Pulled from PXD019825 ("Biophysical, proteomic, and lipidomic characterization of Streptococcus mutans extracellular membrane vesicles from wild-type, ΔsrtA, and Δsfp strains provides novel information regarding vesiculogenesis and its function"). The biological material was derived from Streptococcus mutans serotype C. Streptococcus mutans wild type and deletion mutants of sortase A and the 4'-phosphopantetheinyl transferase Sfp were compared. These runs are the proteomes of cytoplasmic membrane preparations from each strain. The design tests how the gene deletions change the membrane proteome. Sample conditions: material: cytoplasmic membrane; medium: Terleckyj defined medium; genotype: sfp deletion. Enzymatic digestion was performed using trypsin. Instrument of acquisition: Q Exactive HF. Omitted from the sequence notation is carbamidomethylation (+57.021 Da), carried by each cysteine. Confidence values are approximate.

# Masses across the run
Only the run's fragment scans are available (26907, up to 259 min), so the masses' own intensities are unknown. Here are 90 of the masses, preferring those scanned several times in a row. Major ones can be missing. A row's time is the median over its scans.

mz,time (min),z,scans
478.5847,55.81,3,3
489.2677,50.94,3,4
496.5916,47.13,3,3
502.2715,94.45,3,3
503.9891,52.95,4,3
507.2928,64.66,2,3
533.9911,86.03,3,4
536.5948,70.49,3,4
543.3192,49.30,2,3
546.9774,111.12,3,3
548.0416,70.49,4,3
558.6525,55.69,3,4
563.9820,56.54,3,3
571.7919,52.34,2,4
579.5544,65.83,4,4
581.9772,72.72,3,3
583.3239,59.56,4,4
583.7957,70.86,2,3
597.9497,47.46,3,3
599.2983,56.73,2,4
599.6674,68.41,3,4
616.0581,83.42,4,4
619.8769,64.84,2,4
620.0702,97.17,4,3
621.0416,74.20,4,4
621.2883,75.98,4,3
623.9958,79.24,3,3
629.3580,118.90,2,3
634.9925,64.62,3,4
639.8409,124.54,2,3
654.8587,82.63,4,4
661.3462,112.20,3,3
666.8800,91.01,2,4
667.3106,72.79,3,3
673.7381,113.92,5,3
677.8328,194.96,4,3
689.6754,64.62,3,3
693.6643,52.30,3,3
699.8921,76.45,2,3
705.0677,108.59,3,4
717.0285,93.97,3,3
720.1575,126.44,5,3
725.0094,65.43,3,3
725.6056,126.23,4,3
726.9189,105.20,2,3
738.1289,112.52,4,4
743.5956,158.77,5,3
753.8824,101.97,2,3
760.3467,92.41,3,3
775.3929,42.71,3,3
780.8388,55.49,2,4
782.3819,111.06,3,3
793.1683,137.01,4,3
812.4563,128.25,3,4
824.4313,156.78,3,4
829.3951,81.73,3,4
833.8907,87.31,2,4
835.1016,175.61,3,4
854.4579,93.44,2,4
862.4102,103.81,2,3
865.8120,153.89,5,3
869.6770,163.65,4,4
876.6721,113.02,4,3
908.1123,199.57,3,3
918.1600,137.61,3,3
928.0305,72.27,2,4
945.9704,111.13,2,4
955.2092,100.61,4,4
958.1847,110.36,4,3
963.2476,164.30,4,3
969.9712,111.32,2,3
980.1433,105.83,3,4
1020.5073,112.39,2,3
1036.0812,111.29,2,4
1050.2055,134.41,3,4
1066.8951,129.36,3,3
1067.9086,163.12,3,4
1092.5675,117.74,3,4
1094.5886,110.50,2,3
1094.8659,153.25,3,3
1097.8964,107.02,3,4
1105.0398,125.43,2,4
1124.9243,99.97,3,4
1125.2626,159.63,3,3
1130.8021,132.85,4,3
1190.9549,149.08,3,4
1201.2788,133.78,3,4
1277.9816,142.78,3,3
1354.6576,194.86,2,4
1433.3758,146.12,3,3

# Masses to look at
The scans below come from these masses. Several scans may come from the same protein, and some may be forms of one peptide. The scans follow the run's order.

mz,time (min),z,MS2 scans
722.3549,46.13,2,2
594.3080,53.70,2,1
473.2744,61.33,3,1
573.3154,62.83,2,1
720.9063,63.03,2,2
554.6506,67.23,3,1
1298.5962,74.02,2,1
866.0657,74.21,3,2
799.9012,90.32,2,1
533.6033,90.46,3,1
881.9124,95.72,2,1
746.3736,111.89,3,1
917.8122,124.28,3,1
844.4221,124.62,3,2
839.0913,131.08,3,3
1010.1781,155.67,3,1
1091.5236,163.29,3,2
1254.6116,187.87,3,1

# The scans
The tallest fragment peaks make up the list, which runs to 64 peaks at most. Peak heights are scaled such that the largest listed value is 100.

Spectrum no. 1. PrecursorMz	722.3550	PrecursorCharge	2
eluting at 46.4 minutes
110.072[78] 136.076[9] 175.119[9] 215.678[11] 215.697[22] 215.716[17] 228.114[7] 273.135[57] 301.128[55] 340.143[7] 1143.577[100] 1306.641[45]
Interpreted peaks: 175.119 = y1, 1143.577 = y10, 1306.641 = y11, 301.128 = b2, 340.143 = b3-18, 273.135 = a2, 110.072 = immonium H, 136.076 = immonium Y
Candidates, best first:
#1 HYGSNYSIAYLR: 90%
From: Peptide cleavage/export ABC transporter (IGS65_006450, A0AAX1K0V4)

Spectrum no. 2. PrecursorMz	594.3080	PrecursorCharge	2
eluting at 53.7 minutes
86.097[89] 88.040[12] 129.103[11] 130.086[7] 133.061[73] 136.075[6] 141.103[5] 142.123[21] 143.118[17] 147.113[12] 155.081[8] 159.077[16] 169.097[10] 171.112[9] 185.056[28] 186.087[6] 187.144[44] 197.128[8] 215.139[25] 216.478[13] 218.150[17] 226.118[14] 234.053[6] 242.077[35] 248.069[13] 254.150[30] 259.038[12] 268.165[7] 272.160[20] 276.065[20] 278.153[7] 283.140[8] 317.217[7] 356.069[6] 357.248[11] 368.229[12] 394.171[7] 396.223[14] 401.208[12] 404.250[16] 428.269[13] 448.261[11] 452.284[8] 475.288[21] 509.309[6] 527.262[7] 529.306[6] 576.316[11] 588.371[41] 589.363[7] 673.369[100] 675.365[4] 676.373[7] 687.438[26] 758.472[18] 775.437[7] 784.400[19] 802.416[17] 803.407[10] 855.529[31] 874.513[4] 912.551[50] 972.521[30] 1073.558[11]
Interpreted peaks: 147.113 = y1, 218.150 = y2, 317.217 = y3, 404.250 = y4, 475.288 = y5, 588.371 = y6, 687.438 = y7, 758.472 = y8, 855.529 = y9, 428.269 = y9^2, 912.551 = y10, 276.065 = b2, 129.103 = y1-18, 130.086 = y1-17, 448.261 = y10-17^2, 88.040 = a1, 248.069 = a2, 226.118 = GPA internal, 268.165 = PAV internal, 452.284 = PAVLA internal, 86.097 = immonium L/I
Candidates, best first:
#1 DCGPAVLASVAK: 99%
From: Peptide cleavage/export ABC transporter (IGS65_006450, A0AAX1K0V4)
Probable second peptide in the scan: ITGIEPGAGIMK (2+), giving 215.139 = b2, 272.160 = b3, 278.153 = y2, 576.316 = y6, 673.369 = y7, 802.416 = y8, 972.521 = y10, 1073.558 = y11

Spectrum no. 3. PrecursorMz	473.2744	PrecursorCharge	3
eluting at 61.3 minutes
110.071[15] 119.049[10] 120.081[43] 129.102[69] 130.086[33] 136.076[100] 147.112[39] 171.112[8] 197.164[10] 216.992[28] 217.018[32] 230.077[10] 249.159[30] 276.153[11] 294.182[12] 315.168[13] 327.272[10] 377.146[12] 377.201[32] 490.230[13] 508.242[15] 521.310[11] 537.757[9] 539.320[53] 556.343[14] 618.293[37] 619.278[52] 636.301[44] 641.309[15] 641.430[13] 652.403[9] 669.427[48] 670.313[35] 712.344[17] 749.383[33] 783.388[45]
Interpreted peaks: 147.112 = y1, 276.153 = y2, 377.201 = y3, 508.242 = y4, 636.301 = y5, 749.383 = y6, 556.343 = b5, 669.427 = b6, 521.310 = b9^2, 129.102 = y1-18, 130.086 = y1-17, 490.230 = y4-18, 618.293 = y5-18, 619.278 = y5-17, 539.320 = b5-17, 652.403 = b6-17, 327.272 = a3, 641.430 = a6
Candidates, best first:
#1 KIISNLLQMTEK: 99%
From: Peptide cleavage/export ABC transporter (IGS65_006450, A0AAX1K0V4)

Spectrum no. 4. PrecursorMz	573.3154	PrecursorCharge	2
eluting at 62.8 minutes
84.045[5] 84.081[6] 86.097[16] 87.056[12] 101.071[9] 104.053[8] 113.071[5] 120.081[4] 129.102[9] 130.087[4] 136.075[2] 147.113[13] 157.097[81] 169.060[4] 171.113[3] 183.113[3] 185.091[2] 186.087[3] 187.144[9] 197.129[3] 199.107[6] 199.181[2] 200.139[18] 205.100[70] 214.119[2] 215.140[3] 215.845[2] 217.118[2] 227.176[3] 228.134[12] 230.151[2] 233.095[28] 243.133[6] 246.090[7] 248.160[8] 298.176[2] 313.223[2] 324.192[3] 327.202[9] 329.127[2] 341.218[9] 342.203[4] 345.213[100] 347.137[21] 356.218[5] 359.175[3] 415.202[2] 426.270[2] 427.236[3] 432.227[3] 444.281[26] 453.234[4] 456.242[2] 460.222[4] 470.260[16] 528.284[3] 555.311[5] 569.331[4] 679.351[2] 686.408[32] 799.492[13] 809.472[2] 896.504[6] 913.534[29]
Interpreted peaks: 147.113 = y1, 248.160 = y2, 345.213 = y3, 444.281 = y4, 686.408 = y6, 799.492 = y7, 913.534 = y8, 233.095 = b2, 347.137 = b3, 460.222 = b4, 129.102 = y1-18, 130.087 = y1-17, 230.151 = y2-18, 327.202 = y3-18, 426.270 = y4-18, 555.311 = y5-18, 896.504 = y8-17, 329.127 = b3-18, 205.100 = a2, 432.227 = a4, 171.113 = PT-28 internal, 197.129 = VP internal, 199.107 = PT internal, 199.181 = LL-28 internal, 200.139 = NL-28 internal, 215.140 = LE-28 internal, 227.176 = LL internal, 228.134 = NL internal, 243.133 = LE internal, 246.090 = MN internal, 298.176 = VPT internal, 324.192 = LEV-18 internal, 341.218 = NLL internal, 342.203 = LEV internal, 356.218 = LLE internal, 359.175 = MNL internal, 470.260 = NLLE internal, 84.045 = immonium E-18, 84.081 = immonium K-17, 86.097 = immonium L/I, 87.056 = immonium N, 104.053 = immonium M
Candidates, best first:
#1 TMNLLEVPTK: 99%
From: Amino acid ABC transporter ATP-binding protein (IGS65_005115, A0AAX1K0P0)

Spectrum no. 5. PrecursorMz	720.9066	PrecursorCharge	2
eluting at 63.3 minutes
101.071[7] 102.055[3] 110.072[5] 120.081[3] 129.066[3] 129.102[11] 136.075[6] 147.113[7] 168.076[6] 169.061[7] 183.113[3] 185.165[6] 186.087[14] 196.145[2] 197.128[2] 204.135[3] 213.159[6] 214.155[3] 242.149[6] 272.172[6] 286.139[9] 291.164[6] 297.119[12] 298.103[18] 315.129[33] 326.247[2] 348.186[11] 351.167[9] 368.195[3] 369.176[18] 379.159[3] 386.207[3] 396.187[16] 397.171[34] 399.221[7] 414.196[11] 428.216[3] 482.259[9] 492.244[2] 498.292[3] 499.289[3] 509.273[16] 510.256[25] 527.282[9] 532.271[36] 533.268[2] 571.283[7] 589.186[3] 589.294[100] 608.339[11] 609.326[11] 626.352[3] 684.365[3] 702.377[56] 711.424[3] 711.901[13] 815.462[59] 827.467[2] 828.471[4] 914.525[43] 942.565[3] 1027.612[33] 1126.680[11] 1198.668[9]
Interpreted peaks: 147.113 = y1, 204.135 = y2, 291.164 = y3, 348.186 = y4, 532.271 = y6, 589.294 = y7, 702.377 = y8, 815.462 = y9, 914.525 = y10, 1027.612 = y11, 1126.680 = y12, 186.087 = b2, 315.129 = b3, 414.196 = b4, 527.282 = b5, 626.352 = b6, 129.102 = y1-18, 571.283 = y7-18, 684.365 = y8-18, 168.076 = b2-18, 169.061 = b2-17, 297.119 = b3-18, 298.103 = b3-17, 396.187 = b4-18, 397.171 = b4-17, 509.273 = b5-18, 510.256 = b5-17, 608.339 = b6-18, 609.326 = b6-17, 101.071 = a1, 499.289 = a5, 711.901 = precursor-18^2, 185.165 = VL-28 internal, 213.159 = VL internal, 286.139 = GEV internal, 399.221 = GEVL internal, 102.055 = immonium E
Candidates, best first:
#1 QGEVLVIIGPSGSGK: 99%
From: Amino acid ABC transporter ATP-binding protein (IGS65_005115, A0AAX1K0P0)

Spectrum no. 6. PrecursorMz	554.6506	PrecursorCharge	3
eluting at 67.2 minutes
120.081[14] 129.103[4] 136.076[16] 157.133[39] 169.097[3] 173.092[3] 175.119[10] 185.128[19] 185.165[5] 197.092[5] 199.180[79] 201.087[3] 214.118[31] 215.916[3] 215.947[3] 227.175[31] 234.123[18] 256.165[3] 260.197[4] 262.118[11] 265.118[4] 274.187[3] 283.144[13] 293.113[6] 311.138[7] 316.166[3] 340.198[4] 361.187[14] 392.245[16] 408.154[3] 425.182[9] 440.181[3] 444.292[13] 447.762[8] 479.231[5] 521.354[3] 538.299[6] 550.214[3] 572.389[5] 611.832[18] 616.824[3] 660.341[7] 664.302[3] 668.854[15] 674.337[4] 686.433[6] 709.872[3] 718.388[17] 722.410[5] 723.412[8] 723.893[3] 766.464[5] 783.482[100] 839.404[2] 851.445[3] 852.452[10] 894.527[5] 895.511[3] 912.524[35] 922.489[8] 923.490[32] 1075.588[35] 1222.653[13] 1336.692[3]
Interpreted peaks: 175.119 = y1, 274.187 = y2, 444.292 = y4, 572.389 = y5, 686.433 = y6, 783.482 = y7, 392.245 = y7^2, 912.524 = y8, 1075.588 = y9, 538.299 = y9^2, 1222.653 = y10, 611.832 = y10^2, 1336.692 = y11, 668.854 = y11^2, 718.388 = y12^2, 227.175 = b2, 766.464 = y7-17, 447.762 = y8-18^2, 660.341 = y11-17^2, 709.872 = y12-17^2, 199.180 = a2, 214.118 = VN internal, 234.123 = NF-28 internal, 262.118 = NF internal, 265.118 = YE-28 internal, 283.144 = FY-28 internal, 293.113 = YE internal, 311.138 = FY internal, 340.198 = PNK internal, 361.187 = VNF internal, 425.182 = NFY internal, 440.181 = FYE internal, 120.081 = immonium F, 136.076 = immonium Y
Candidates, best first:
#1 LIVNFYEPNKGIVR: 99%
From: Peptide cleavage/export ABC transporter (IGS65_006450, A0AAX1K0V4)

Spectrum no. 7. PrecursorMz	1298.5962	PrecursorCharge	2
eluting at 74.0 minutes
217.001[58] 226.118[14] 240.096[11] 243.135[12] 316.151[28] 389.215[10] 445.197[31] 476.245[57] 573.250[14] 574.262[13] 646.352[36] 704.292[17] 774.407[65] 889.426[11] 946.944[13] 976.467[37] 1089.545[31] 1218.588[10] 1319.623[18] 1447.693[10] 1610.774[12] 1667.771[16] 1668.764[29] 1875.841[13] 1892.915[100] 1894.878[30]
Interpreted peaks: 389.215 = y4, 476.245 = y5, 646.352 = y7, 774.407 = y9, 889.426 = y10, 976.467 = y11, 1089.545 = y12, 1218.588 = y13, 1319.623 = y14, 1447.693 = y15, 1610.774 = y16, 1667.771 = y17, 1892.915 = y19, 946.944 = y19^2, 316.151 = b3, 445.197 = b4, 573.250 = b5, 704.292 = b6, 1875.841 = y19-17, 226.118 = PQ internal, 243.135 = IE internal, 574.262 = PQGYQ internal, 1668.764 = y17+i
Candidates, best first:
#1 SDIEQMPQGYQTELSDGAGISGGQK: 99%
From: Peptide cleavage/export ABC transporter (IGS65_006450, A0AAX1K0V4)

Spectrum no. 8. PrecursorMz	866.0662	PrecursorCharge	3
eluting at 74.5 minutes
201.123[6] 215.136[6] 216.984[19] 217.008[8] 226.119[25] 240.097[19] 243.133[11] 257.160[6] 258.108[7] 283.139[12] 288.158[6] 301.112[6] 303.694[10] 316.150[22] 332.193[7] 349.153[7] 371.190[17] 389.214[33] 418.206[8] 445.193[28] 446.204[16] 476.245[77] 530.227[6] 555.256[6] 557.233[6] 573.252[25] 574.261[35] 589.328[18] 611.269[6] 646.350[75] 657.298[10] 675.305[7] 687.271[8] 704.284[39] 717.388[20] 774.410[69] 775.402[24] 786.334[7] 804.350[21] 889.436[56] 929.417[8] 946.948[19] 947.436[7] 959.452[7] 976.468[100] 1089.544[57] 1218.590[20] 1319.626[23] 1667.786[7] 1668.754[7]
The same neutral mass as scan 7, in a different charge state and at about the same time. The peaks in common include scan 7's y7, y9, y10, y11, y12, y13, y17 and y19^2.
Interpreted peaks: 332.193 = y3, 389.214 = y4, 476.245 = y5, 589.328 = y6, 646.350 = y7, 717.388 = y8, 774.410 = y9, 889.436 = y10, 976.468 = y11, 1089.544 = y12, 1218.590 = y13, 1667.786 = y17, 946.948 = y19^2, 316.150 = b3, 445.193 = b4, 573.252 = b5, 704.284 = b6, 257.160 = y2-18, 687.271 = b6-17, 288.158 = a3, 201.123 = LS internal, 226.119 = PQ internal, 240.097 = EQ-18 internal, 243.133 = IE internal, 258.108 = EQ internal, 283.139 = PQG internal, 301.112 = DGAG internal, 349.153 = QGY internal, 371.190 = IEQ internal, 446.204 = PQGY internal, 574.261 = PQGYQ internal, 675.305 = PQGYQT internal
Candidates, best first:
#1 SDIEQMPQGYQTELSDGAGISGGQK: 99%
From: Peptide cleavage/export ABC transporter (IGS65_006450, A0AAX1K0V4)

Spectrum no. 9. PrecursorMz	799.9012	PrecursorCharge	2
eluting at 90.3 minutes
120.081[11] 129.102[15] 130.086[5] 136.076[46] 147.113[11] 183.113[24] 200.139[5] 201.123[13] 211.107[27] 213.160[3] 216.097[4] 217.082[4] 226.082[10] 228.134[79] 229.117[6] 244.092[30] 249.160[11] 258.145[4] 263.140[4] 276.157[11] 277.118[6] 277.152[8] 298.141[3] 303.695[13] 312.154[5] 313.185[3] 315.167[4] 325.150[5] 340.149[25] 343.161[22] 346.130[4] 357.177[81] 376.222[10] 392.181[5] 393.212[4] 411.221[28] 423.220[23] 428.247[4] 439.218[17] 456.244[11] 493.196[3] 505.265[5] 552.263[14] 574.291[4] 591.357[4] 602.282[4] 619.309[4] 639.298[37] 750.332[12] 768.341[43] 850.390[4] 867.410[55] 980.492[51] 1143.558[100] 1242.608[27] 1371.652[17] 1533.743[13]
Interpreted peaks: 147.113 = y1, 276.157 = y2, 423.220 = y3, 552.263 = y4, 639.298 = y5, 768.341 = y6, 867.410 = y7, 980.492 = y8, 1143.558 = y9, 1371.652 = y11, 228.134 = b2, 357.177 = b3, 456.244 = b4, 619.309 = b5, 129.102 = y1-18, 130.086 = y1-17, 258.145 = y2-18, 750.332 = y6-18, 850.390 = y7-17, 211.107 = b2-17, 340.149 = b3-17, 439.218 = b4-17, 602.282 = b5-17, 200.139 = a2, 428.247 = a4, 201.123 = EV-28 internal, 213.160 = LV internal, 216.097 = NE-28 internal, 217.082 = ES internal, 226.082 = NE-18 internal, 229.117 = EV internal, 244.092 = NE internal, 263.140 = VY internal, 277.118 = EF internal, 325.150 = NEV-18 internal, 343.161 = NEV internal, 376.222 = VYL internal, 392.181 = EVY internal, 505.265 = EVYL internal, 120.081 = immonium F, 136.076 = immonium Y
Candidates, best first:
#1 LNEVYLVESEFEK: 99%
From: Peptide cleavage/export ABC transporter (IGS65_006450, A0AAX1K0V4)

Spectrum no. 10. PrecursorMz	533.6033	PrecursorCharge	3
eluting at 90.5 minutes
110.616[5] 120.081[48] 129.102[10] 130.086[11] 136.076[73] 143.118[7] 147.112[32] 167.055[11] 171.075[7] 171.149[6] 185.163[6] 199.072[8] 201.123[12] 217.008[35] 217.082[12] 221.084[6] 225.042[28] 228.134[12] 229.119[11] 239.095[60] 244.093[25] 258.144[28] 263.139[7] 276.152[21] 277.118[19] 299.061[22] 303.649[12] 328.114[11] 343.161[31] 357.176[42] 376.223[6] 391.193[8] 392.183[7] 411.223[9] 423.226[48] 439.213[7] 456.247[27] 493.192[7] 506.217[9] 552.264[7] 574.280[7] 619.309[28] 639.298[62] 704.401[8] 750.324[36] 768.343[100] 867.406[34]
The same neutral mass as scan 9, at another charge and at about the same time. Shared peaks include scan 9's b5, y1, y2, y3, y4, y5, y6 and y7.
Interpreted peaks: 147.112 = y1, 276.152 = y2, 423.226 = y3, 552.264 = y4, 639.298 = y5, 768.343 = y6, 867.406 = y7, 228.134 = b2, 357.176 = b3, 456.247 = b4, 619.309 = b5, 129.102 = y1-18, 130.086 = y1-17, 258.144 = y2-18, 750.324 = y6-18, 439.213 = b4-17, 199.072 = ES-18 internal, 201.123 = EV-28 internal, 217.082 = ES internal, 229.119 = EV internal, 244.093 = NE internal, 263.139 = VY internal, 277.118 = EF internal, 343.161 = NEV internal, 376.223 = VYL internal, 392.183 = EVY internal, 493.192 = ESEF internal, 120.081 = immonium F, 136.076 = immonium Y
Candidates, best first:
#1 LNEVYLVESEFEK: 99%
From: Peptide cleavage/export ABC transporter (IGS65_006450, A0AAX1K0V4)

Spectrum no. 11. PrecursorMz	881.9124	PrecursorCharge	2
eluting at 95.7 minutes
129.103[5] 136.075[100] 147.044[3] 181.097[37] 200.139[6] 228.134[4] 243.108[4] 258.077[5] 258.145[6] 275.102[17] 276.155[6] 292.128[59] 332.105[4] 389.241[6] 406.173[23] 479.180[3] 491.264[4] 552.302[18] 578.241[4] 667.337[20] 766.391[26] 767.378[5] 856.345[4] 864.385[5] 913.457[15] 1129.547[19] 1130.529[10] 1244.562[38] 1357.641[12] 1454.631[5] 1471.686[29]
Interpreted peaks: 276.155 = y2, 389.241 = y3, 552.302 = y4, 667.337 = y5, 766.391 = y6, 913.457 = y7, 1129.547 = y9, 1244.562 = y10, 1357.641 = y11, 1471.686 = y12, 292.128 = b2, 406.173 = b3, 129.103 = y1-18, 258.145 = y2-18, 275.102 = b2-17, 200.139 = NI-28 internal, 228.134 = NI internal, 243.108 = QN internal, 332.105 = DSE internal, 136.075 = immonium Y
Candidates, best first:
#1 YQNIDSEFVDYLEK: 99%
From: Peptide cleavage/export ABC transporter (IGS65_006450, A0AAX1K0V4)

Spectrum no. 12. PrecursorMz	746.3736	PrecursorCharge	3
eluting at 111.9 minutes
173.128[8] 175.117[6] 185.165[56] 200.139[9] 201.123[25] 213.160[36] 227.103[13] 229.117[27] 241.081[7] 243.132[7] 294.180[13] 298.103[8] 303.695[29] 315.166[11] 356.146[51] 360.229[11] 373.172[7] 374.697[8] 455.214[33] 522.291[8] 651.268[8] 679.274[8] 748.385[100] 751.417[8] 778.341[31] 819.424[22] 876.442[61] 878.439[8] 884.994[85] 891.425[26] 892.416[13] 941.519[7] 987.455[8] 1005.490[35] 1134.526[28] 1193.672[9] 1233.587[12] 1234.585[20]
Interpreted peaks: 294.180 = y2, 522.291 = y4, 748.385 = y6, 374.697 = y6^2, 819.424 = y7, 876.442 = y8, 1005.490 = y9, 1134.526 = y10, 1233.587 = y11, 213.160 = b2, 360.229 = b3, 778.341 = b7, 891.425 = b8, 185.165 = a2, 201.123 = VE-28 internal, 227.103 = PE internal, 229.117 = VE internal, 356.146 = PEE internal, 455.214 = PEEV internal
Candidates, best first:
#1 VIFMDDGIIVEEGAPEEVFK: 99%
From: Amino acid ABC transporter ATP-binding protein (IGS65_005115, A0AAX1K0P0)

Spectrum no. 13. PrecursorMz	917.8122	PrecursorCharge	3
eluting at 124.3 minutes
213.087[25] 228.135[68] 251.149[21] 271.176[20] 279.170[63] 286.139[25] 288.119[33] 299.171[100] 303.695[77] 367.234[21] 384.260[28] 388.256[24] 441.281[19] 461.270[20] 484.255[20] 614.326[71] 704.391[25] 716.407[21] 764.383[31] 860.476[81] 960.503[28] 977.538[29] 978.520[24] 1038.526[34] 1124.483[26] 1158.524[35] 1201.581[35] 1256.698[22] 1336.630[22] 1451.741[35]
Interpreted peaks: 388.256 = y4, 960.503 = y9, 1451.741 = y14, 251.149 = b2, 614.326 = b5, 484.255 = b8^2, 1038.526 = b9, 1201.581 = b10
Candidates, best first:
#1 HISYLPQQAYVFSGSIMDNLVLGAK: 90%
From: Peptide cleavage/export ABC transporter (IGS65_006450, A0AAX1K0V4)

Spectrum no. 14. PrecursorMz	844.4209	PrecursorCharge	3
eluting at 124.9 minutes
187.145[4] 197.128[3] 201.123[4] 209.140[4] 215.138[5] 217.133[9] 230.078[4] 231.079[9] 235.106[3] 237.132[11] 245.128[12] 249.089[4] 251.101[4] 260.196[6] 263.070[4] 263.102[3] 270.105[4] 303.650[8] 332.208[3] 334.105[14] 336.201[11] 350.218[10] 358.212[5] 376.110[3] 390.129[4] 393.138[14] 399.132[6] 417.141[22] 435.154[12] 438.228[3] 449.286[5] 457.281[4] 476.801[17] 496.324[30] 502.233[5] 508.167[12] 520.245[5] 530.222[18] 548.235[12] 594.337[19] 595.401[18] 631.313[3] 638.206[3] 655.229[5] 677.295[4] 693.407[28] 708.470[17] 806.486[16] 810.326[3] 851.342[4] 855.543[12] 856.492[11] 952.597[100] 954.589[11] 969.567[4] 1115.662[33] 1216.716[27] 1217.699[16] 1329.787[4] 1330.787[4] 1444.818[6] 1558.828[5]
Interpreted peaks: 260.196 = y2, 496.324 = y4, 708.470 = y6, 855.543 = y7, 952.597 = y8, 476.801 = y8^2, 1115.662 = y9, 1216.716 = y10, 1329.787 = y11, 1444.818 = y12, 334.105 = b3, 435.154 = b4, 548.235 = b5, 810.326 = b7, 270.105 = b3-64, 417.141 = b4-18, 530.222 = b5-18, 677.295 = b6-18, 520.245 = a5, 187.145 = TL-28 internal, 197.128 = TL-18 internal, 209.140 = VH-28 internal, 215.138 = TL internal, 217.133 = PF-28 internal, 230.078 = ND internal, 231.079 = M(+15.99)T-18 internal, 235.106 = FD-28 internal, 237.132 = VH internal, 245.128 = PF internal, 249.089 = M(+15.99)T internal, 263.070 = DM(+15.99) internal, 263.102 = FD internal, 336.201 = VHV internal, 350.218 = IVH internal, 358.212 = PFI internal, 393.138 = DYN internal, 449.286 = IVHV internal, 457.281 = PFIV internal, 508.167 = DYND internal, 594.337 = PFIVH internal, 693.407 = PFIVHV internal, 1330.787 = y11+i
Candidates, best first:
#1 ADM(+15.99)TLFDYNDLTYPFIVHVIK: 99%
From: Peptide cleavage/export ABC transporter (IGS65_006450, A0AAX1K0V4)

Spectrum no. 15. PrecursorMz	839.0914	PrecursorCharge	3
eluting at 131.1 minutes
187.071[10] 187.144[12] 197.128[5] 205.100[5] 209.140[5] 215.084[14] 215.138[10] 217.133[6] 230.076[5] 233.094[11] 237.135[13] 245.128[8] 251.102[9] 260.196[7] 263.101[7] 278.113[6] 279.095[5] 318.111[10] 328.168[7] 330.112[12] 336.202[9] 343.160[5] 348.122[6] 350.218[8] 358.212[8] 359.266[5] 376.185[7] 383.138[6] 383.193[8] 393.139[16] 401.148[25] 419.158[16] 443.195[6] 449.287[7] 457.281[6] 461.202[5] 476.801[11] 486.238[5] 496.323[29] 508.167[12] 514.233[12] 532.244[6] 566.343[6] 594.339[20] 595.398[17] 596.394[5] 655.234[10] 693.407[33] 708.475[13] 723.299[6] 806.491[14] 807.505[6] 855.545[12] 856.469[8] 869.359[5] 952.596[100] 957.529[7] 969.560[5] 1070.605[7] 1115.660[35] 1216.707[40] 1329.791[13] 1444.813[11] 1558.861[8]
Relative to scan 14, this peptide measures about 15.99 Da lighter. Recurring here: that scan's y6, y7, y8, y8^2, y9, y10, y11 and y12. Shifted by that mass: that scan's b3 to 318.111, b4 to 419.158, b5 to 532.244.
Interpreted peaks: 260.196 = y2, 359.266 = y3, 496.323 = y4, 708.475 = y6, 855.545 = y7, 952.596 = y8, 476.801 = y8^2, 1115.660 = y9, 1216.707 = y10, 1329.791 = y11, 1444.813 = y12, 1558.861 = y13, 187.071 = b2, 318.111 = b3, 419.158 = b4, 532.244 = b5, 401.148 = b4-18, 514.233 = b5-18, 187.144 = TL-28 internal, 197.128 = TL-18 internal, 205.100 = MT-28 internal, 209.140 = VH-28 internal, 215.084 = MT-18 internal, 215.138 = TL internal, 217.133 = PF-28 internal, 230.076 = ND internal, 233.094 = MT internal, 237.135 = VH internal, 245.128 = PF internal, 251.102 = DY-28 internal, 263.101 = FD internal, 278.113 = YN internal, 279.095 = DY internal, 330.112 = DMT-18 internal, 336.202 = VHV internal, 343.160 = NDL internal, 348.122 = DMT internal, 350.218 = IVH internal, 358.212 = PFI internal, 376.185 = LFD internal, 393.139 = DYN internal, 449.287 = IVHV internal, 457.281 = PFIV internal, 461.202 = DMTL internal, 508.167 = DYND internal, 594.339 = PFIVH internal, 693.407 = PFIVHV internal
Candidates, best first:
#1 ADMTLFDYNDLTYPFIVHVIK: 99%
From: Peptide cleavage/export ABC transporter (IGS65_006450, A0AAX1K0V4)

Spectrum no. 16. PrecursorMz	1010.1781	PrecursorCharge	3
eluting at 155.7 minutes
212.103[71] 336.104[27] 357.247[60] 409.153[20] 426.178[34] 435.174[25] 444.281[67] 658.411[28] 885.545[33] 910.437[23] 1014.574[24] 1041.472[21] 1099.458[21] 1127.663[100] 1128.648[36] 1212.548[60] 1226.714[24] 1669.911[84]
Interpreted peaks: 357.247 = y3, 444.281 = y4, 658.411 = y6, 885.545 = y8, 1014.574 = y9, 1127.663 = y10, 1226.714 = y11, 1669.911 = y15, 336.104 = b3, 435.174 = b4, 1099.458 = b9, 1212.548 = b10, 212.103 = PN internal
Candidates, best first:
#1 M(+15.99)GMVFQQFNLFPNMTVLENITLSPIK: 50%
#2 MGM(+15.99)VFQQFNLFPNMTVLENITLSPIK: 40%
These differ only in where the modification sits.
From: Amino acid ABC transporter ATP-binding protein (IGS65_005115, A0AAX1K0P0)

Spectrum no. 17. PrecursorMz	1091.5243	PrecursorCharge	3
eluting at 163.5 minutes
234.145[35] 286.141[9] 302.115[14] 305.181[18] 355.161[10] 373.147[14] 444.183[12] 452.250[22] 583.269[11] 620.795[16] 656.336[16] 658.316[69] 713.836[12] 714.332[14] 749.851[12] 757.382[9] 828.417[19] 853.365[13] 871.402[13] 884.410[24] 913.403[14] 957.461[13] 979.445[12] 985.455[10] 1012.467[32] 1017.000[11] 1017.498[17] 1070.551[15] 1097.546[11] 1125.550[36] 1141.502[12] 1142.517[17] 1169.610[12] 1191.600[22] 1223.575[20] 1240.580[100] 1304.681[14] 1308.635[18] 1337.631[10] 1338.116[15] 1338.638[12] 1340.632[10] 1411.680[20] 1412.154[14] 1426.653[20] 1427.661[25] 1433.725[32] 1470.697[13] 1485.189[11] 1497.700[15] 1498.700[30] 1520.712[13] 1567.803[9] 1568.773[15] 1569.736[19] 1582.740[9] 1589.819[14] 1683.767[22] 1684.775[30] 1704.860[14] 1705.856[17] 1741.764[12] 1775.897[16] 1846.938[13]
Interpreted peaks: none
Candidates, best first: unidentified

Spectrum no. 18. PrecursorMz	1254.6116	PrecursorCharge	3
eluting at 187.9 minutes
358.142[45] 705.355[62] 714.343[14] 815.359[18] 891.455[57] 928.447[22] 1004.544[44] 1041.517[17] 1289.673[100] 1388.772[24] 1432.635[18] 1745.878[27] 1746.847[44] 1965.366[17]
Interpreted peaks: 705.355 = y6, 891.455 = y8, 1004.544 = y9, 1289.673 = y12, 1388.772 = y13, 1745.878 = y16, 815.359 = b8, 928.447 = b9, 1041.517 = b10, 358.142 = PEM internal
Candidates, best first:
#1 GLAM(+15.99)DPDVLLFDEPTSALDPEMVGEVLSVMQDLAK: 90%
From: Amino acid ABC transporter ATP-binding protein (IGS65_005115, A0AAX1K0P0)

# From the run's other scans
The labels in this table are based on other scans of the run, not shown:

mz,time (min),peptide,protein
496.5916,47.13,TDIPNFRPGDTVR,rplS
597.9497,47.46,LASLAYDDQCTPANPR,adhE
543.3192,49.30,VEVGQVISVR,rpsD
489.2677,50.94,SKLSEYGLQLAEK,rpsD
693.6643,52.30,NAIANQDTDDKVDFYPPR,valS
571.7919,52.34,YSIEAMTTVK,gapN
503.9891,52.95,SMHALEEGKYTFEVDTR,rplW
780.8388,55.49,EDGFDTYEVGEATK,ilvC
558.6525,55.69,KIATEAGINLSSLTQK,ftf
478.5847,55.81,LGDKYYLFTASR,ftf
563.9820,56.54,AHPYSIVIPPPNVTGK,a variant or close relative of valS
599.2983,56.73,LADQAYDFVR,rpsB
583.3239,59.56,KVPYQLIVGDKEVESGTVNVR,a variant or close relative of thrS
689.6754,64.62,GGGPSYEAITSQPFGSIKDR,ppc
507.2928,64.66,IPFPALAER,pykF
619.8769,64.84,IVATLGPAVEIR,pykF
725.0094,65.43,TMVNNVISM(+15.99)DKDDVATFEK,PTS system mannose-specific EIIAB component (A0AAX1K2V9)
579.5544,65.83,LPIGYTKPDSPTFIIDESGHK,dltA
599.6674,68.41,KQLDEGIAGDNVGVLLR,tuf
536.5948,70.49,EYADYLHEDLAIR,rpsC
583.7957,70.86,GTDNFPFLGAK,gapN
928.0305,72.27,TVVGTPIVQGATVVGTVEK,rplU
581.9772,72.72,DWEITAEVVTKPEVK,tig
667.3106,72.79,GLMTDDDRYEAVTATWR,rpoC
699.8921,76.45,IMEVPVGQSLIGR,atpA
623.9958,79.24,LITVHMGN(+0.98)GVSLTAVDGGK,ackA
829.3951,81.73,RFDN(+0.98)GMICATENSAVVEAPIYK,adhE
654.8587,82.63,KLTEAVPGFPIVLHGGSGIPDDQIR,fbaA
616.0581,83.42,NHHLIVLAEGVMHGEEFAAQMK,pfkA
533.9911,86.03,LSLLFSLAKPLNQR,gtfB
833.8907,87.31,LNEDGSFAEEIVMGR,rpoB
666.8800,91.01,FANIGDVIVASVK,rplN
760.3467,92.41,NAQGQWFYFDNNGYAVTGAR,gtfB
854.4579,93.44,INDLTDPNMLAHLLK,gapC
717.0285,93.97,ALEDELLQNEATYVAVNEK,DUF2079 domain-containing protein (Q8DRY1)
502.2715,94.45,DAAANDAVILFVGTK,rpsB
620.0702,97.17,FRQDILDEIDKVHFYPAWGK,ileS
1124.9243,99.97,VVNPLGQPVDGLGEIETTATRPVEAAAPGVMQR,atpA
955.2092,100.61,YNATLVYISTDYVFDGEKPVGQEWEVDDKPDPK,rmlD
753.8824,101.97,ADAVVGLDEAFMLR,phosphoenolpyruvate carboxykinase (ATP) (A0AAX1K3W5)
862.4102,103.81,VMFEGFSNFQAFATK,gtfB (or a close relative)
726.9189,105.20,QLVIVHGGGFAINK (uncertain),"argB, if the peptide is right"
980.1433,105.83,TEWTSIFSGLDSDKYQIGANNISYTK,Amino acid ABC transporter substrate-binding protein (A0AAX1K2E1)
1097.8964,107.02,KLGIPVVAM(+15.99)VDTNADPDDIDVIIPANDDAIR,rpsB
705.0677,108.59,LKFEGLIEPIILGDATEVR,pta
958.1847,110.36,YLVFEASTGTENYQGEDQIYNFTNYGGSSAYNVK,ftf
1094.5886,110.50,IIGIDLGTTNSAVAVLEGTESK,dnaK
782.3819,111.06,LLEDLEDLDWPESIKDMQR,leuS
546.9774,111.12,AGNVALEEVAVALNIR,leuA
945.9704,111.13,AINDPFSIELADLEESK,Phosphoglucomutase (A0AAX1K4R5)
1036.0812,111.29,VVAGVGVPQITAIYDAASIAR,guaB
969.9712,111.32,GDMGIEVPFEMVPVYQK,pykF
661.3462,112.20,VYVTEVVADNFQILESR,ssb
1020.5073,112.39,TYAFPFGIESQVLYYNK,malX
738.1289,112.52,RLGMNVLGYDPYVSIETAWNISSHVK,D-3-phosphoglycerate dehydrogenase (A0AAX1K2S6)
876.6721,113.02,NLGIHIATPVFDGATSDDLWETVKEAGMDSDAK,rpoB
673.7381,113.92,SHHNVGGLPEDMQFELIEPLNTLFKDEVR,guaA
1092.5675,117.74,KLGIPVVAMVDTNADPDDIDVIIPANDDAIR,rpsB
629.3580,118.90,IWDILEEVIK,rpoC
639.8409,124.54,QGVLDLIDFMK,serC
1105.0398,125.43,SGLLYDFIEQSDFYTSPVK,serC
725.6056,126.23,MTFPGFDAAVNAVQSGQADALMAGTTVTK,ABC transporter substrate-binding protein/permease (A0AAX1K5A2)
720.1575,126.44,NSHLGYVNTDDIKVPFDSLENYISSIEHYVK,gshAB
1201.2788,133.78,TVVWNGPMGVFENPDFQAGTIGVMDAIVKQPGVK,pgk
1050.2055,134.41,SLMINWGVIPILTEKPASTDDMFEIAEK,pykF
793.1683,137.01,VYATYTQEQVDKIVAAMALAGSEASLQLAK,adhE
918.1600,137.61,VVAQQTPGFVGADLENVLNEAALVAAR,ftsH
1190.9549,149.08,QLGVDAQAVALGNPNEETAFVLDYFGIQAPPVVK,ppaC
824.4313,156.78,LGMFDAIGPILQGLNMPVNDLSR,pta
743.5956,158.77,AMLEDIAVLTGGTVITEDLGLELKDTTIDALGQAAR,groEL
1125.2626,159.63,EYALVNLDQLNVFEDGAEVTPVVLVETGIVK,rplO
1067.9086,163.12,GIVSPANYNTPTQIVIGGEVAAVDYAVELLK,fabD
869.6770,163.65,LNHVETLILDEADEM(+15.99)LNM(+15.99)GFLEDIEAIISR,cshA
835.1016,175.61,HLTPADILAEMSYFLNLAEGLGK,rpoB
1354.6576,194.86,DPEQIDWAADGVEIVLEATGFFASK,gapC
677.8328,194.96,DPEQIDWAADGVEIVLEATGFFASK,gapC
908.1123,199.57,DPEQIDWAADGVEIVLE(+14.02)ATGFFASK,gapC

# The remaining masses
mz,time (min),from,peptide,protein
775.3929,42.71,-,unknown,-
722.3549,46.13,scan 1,HYGSNYSIAYLR,Peptide cleavage/export ABC transporter (A0AAX1K0V4)
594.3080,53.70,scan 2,DCGPAVLASVAK,Peptide cleavage/export ABC transporter (A0AAX1K0V4)
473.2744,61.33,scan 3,KIISNLLQMTEK,Peptide cleavage/export ABC transporter (A0AAX1K0V4)
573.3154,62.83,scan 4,TMNLLEVPTK,Amino acid ABC transporter ATP-binding protein (A0AAX1K0P0)
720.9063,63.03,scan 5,QGEVLVIIGPSGSGK,Amino acid ABC transporter ATP-binding protein (A0AAX1K0P0)
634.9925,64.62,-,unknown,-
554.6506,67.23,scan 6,LIVNFYEPNKGIVR,Peptide cleavage/export ABC transporter (A0AAX1K0V4)
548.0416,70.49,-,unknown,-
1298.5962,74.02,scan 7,SDIEQMPQGYQTELSDGAGISGGQK,Peptide cleavage/export ABC transporter (A0AAX1K0V4)
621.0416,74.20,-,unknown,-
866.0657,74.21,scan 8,SDIEQMPQGYQTELSDGAGISGGQK,Peptide cleavage/export ABC transporter (A0AAX1K0V4)
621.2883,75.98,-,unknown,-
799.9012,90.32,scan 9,LNEVYLVESEFEK,Peptide cleavage/export ABC transporter (A0AAX1K0V4)
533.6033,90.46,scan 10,LNEVYLVESEFEK,Peptide cleavage/export ABC transporter (A0AAX1K0V4)
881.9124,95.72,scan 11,YQNIDSEFVDYLEK,Peptide cleavage/export ABC transporter (A0AAX1K0V4)
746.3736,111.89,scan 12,VIFMDDGIIVEEGAPEEVFK,Amino acid ABC transporter ATP-binding protein (A0AAX1K0P0)
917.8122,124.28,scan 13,HISYLPQQAYVFSGSIMDNLVLGAK,Peptide cleavage/export ABC transporter (A0AAX1K0V4)
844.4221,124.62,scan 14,ADM(+15.99)TLFDYNDLTYPFIVHVIK,Peptide cleavage/export ABC transporter (A0AAX1K0V4)
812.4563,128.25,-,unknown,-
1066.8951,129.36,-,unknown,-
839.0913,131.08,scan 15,ADMTLFDYNDLTYPFIVHVIK,Peptide cleavage/export ABC transporter (A0AAX1K0V4)
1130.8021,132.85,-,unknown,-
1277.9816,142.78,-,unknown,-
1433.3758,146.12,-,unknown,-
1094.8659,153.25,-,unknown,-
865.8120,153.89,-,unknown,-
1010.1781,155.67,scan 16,M(+15.99)GMVFQQFNLFPNMTVLENITLSPIK (site uncertain),Amino acid ABC transporter ATP-binding protein (A0AAX1K0P0)
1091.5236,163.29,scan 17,unknown,-
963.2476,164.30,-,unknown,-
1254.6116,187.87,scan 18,GLAM(+15.99)DPDVLLFDEPTSALDPEMVGEVLSVMQDLAK,Amino acid ABC transporter ATP-binding protein (A0AAX1K0P0)

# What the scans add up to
- Scans 1, 2, 3, 6, 7, 8, 9, 10, 11, 13, 14 and 15: 9 peptides of Peptide cleavage/export ABC transporter (IGS65_006450, A0AAX1K0V4). These scans cover residues 60-83, 114-134, 411-424, 502-514, 573-586, 603-627, 646-670 and 702-713 of its 760 residues.
- Scans 4, 5, 12, 16 and 18: 5 peptides of Amino acid ABC transporter ATP-binding protein (IGS65_005115, A0AAX1K0P0). These scans cover residues 30-44, 50-59, 83-108, 154-188 and 210-229 of its 244 residues.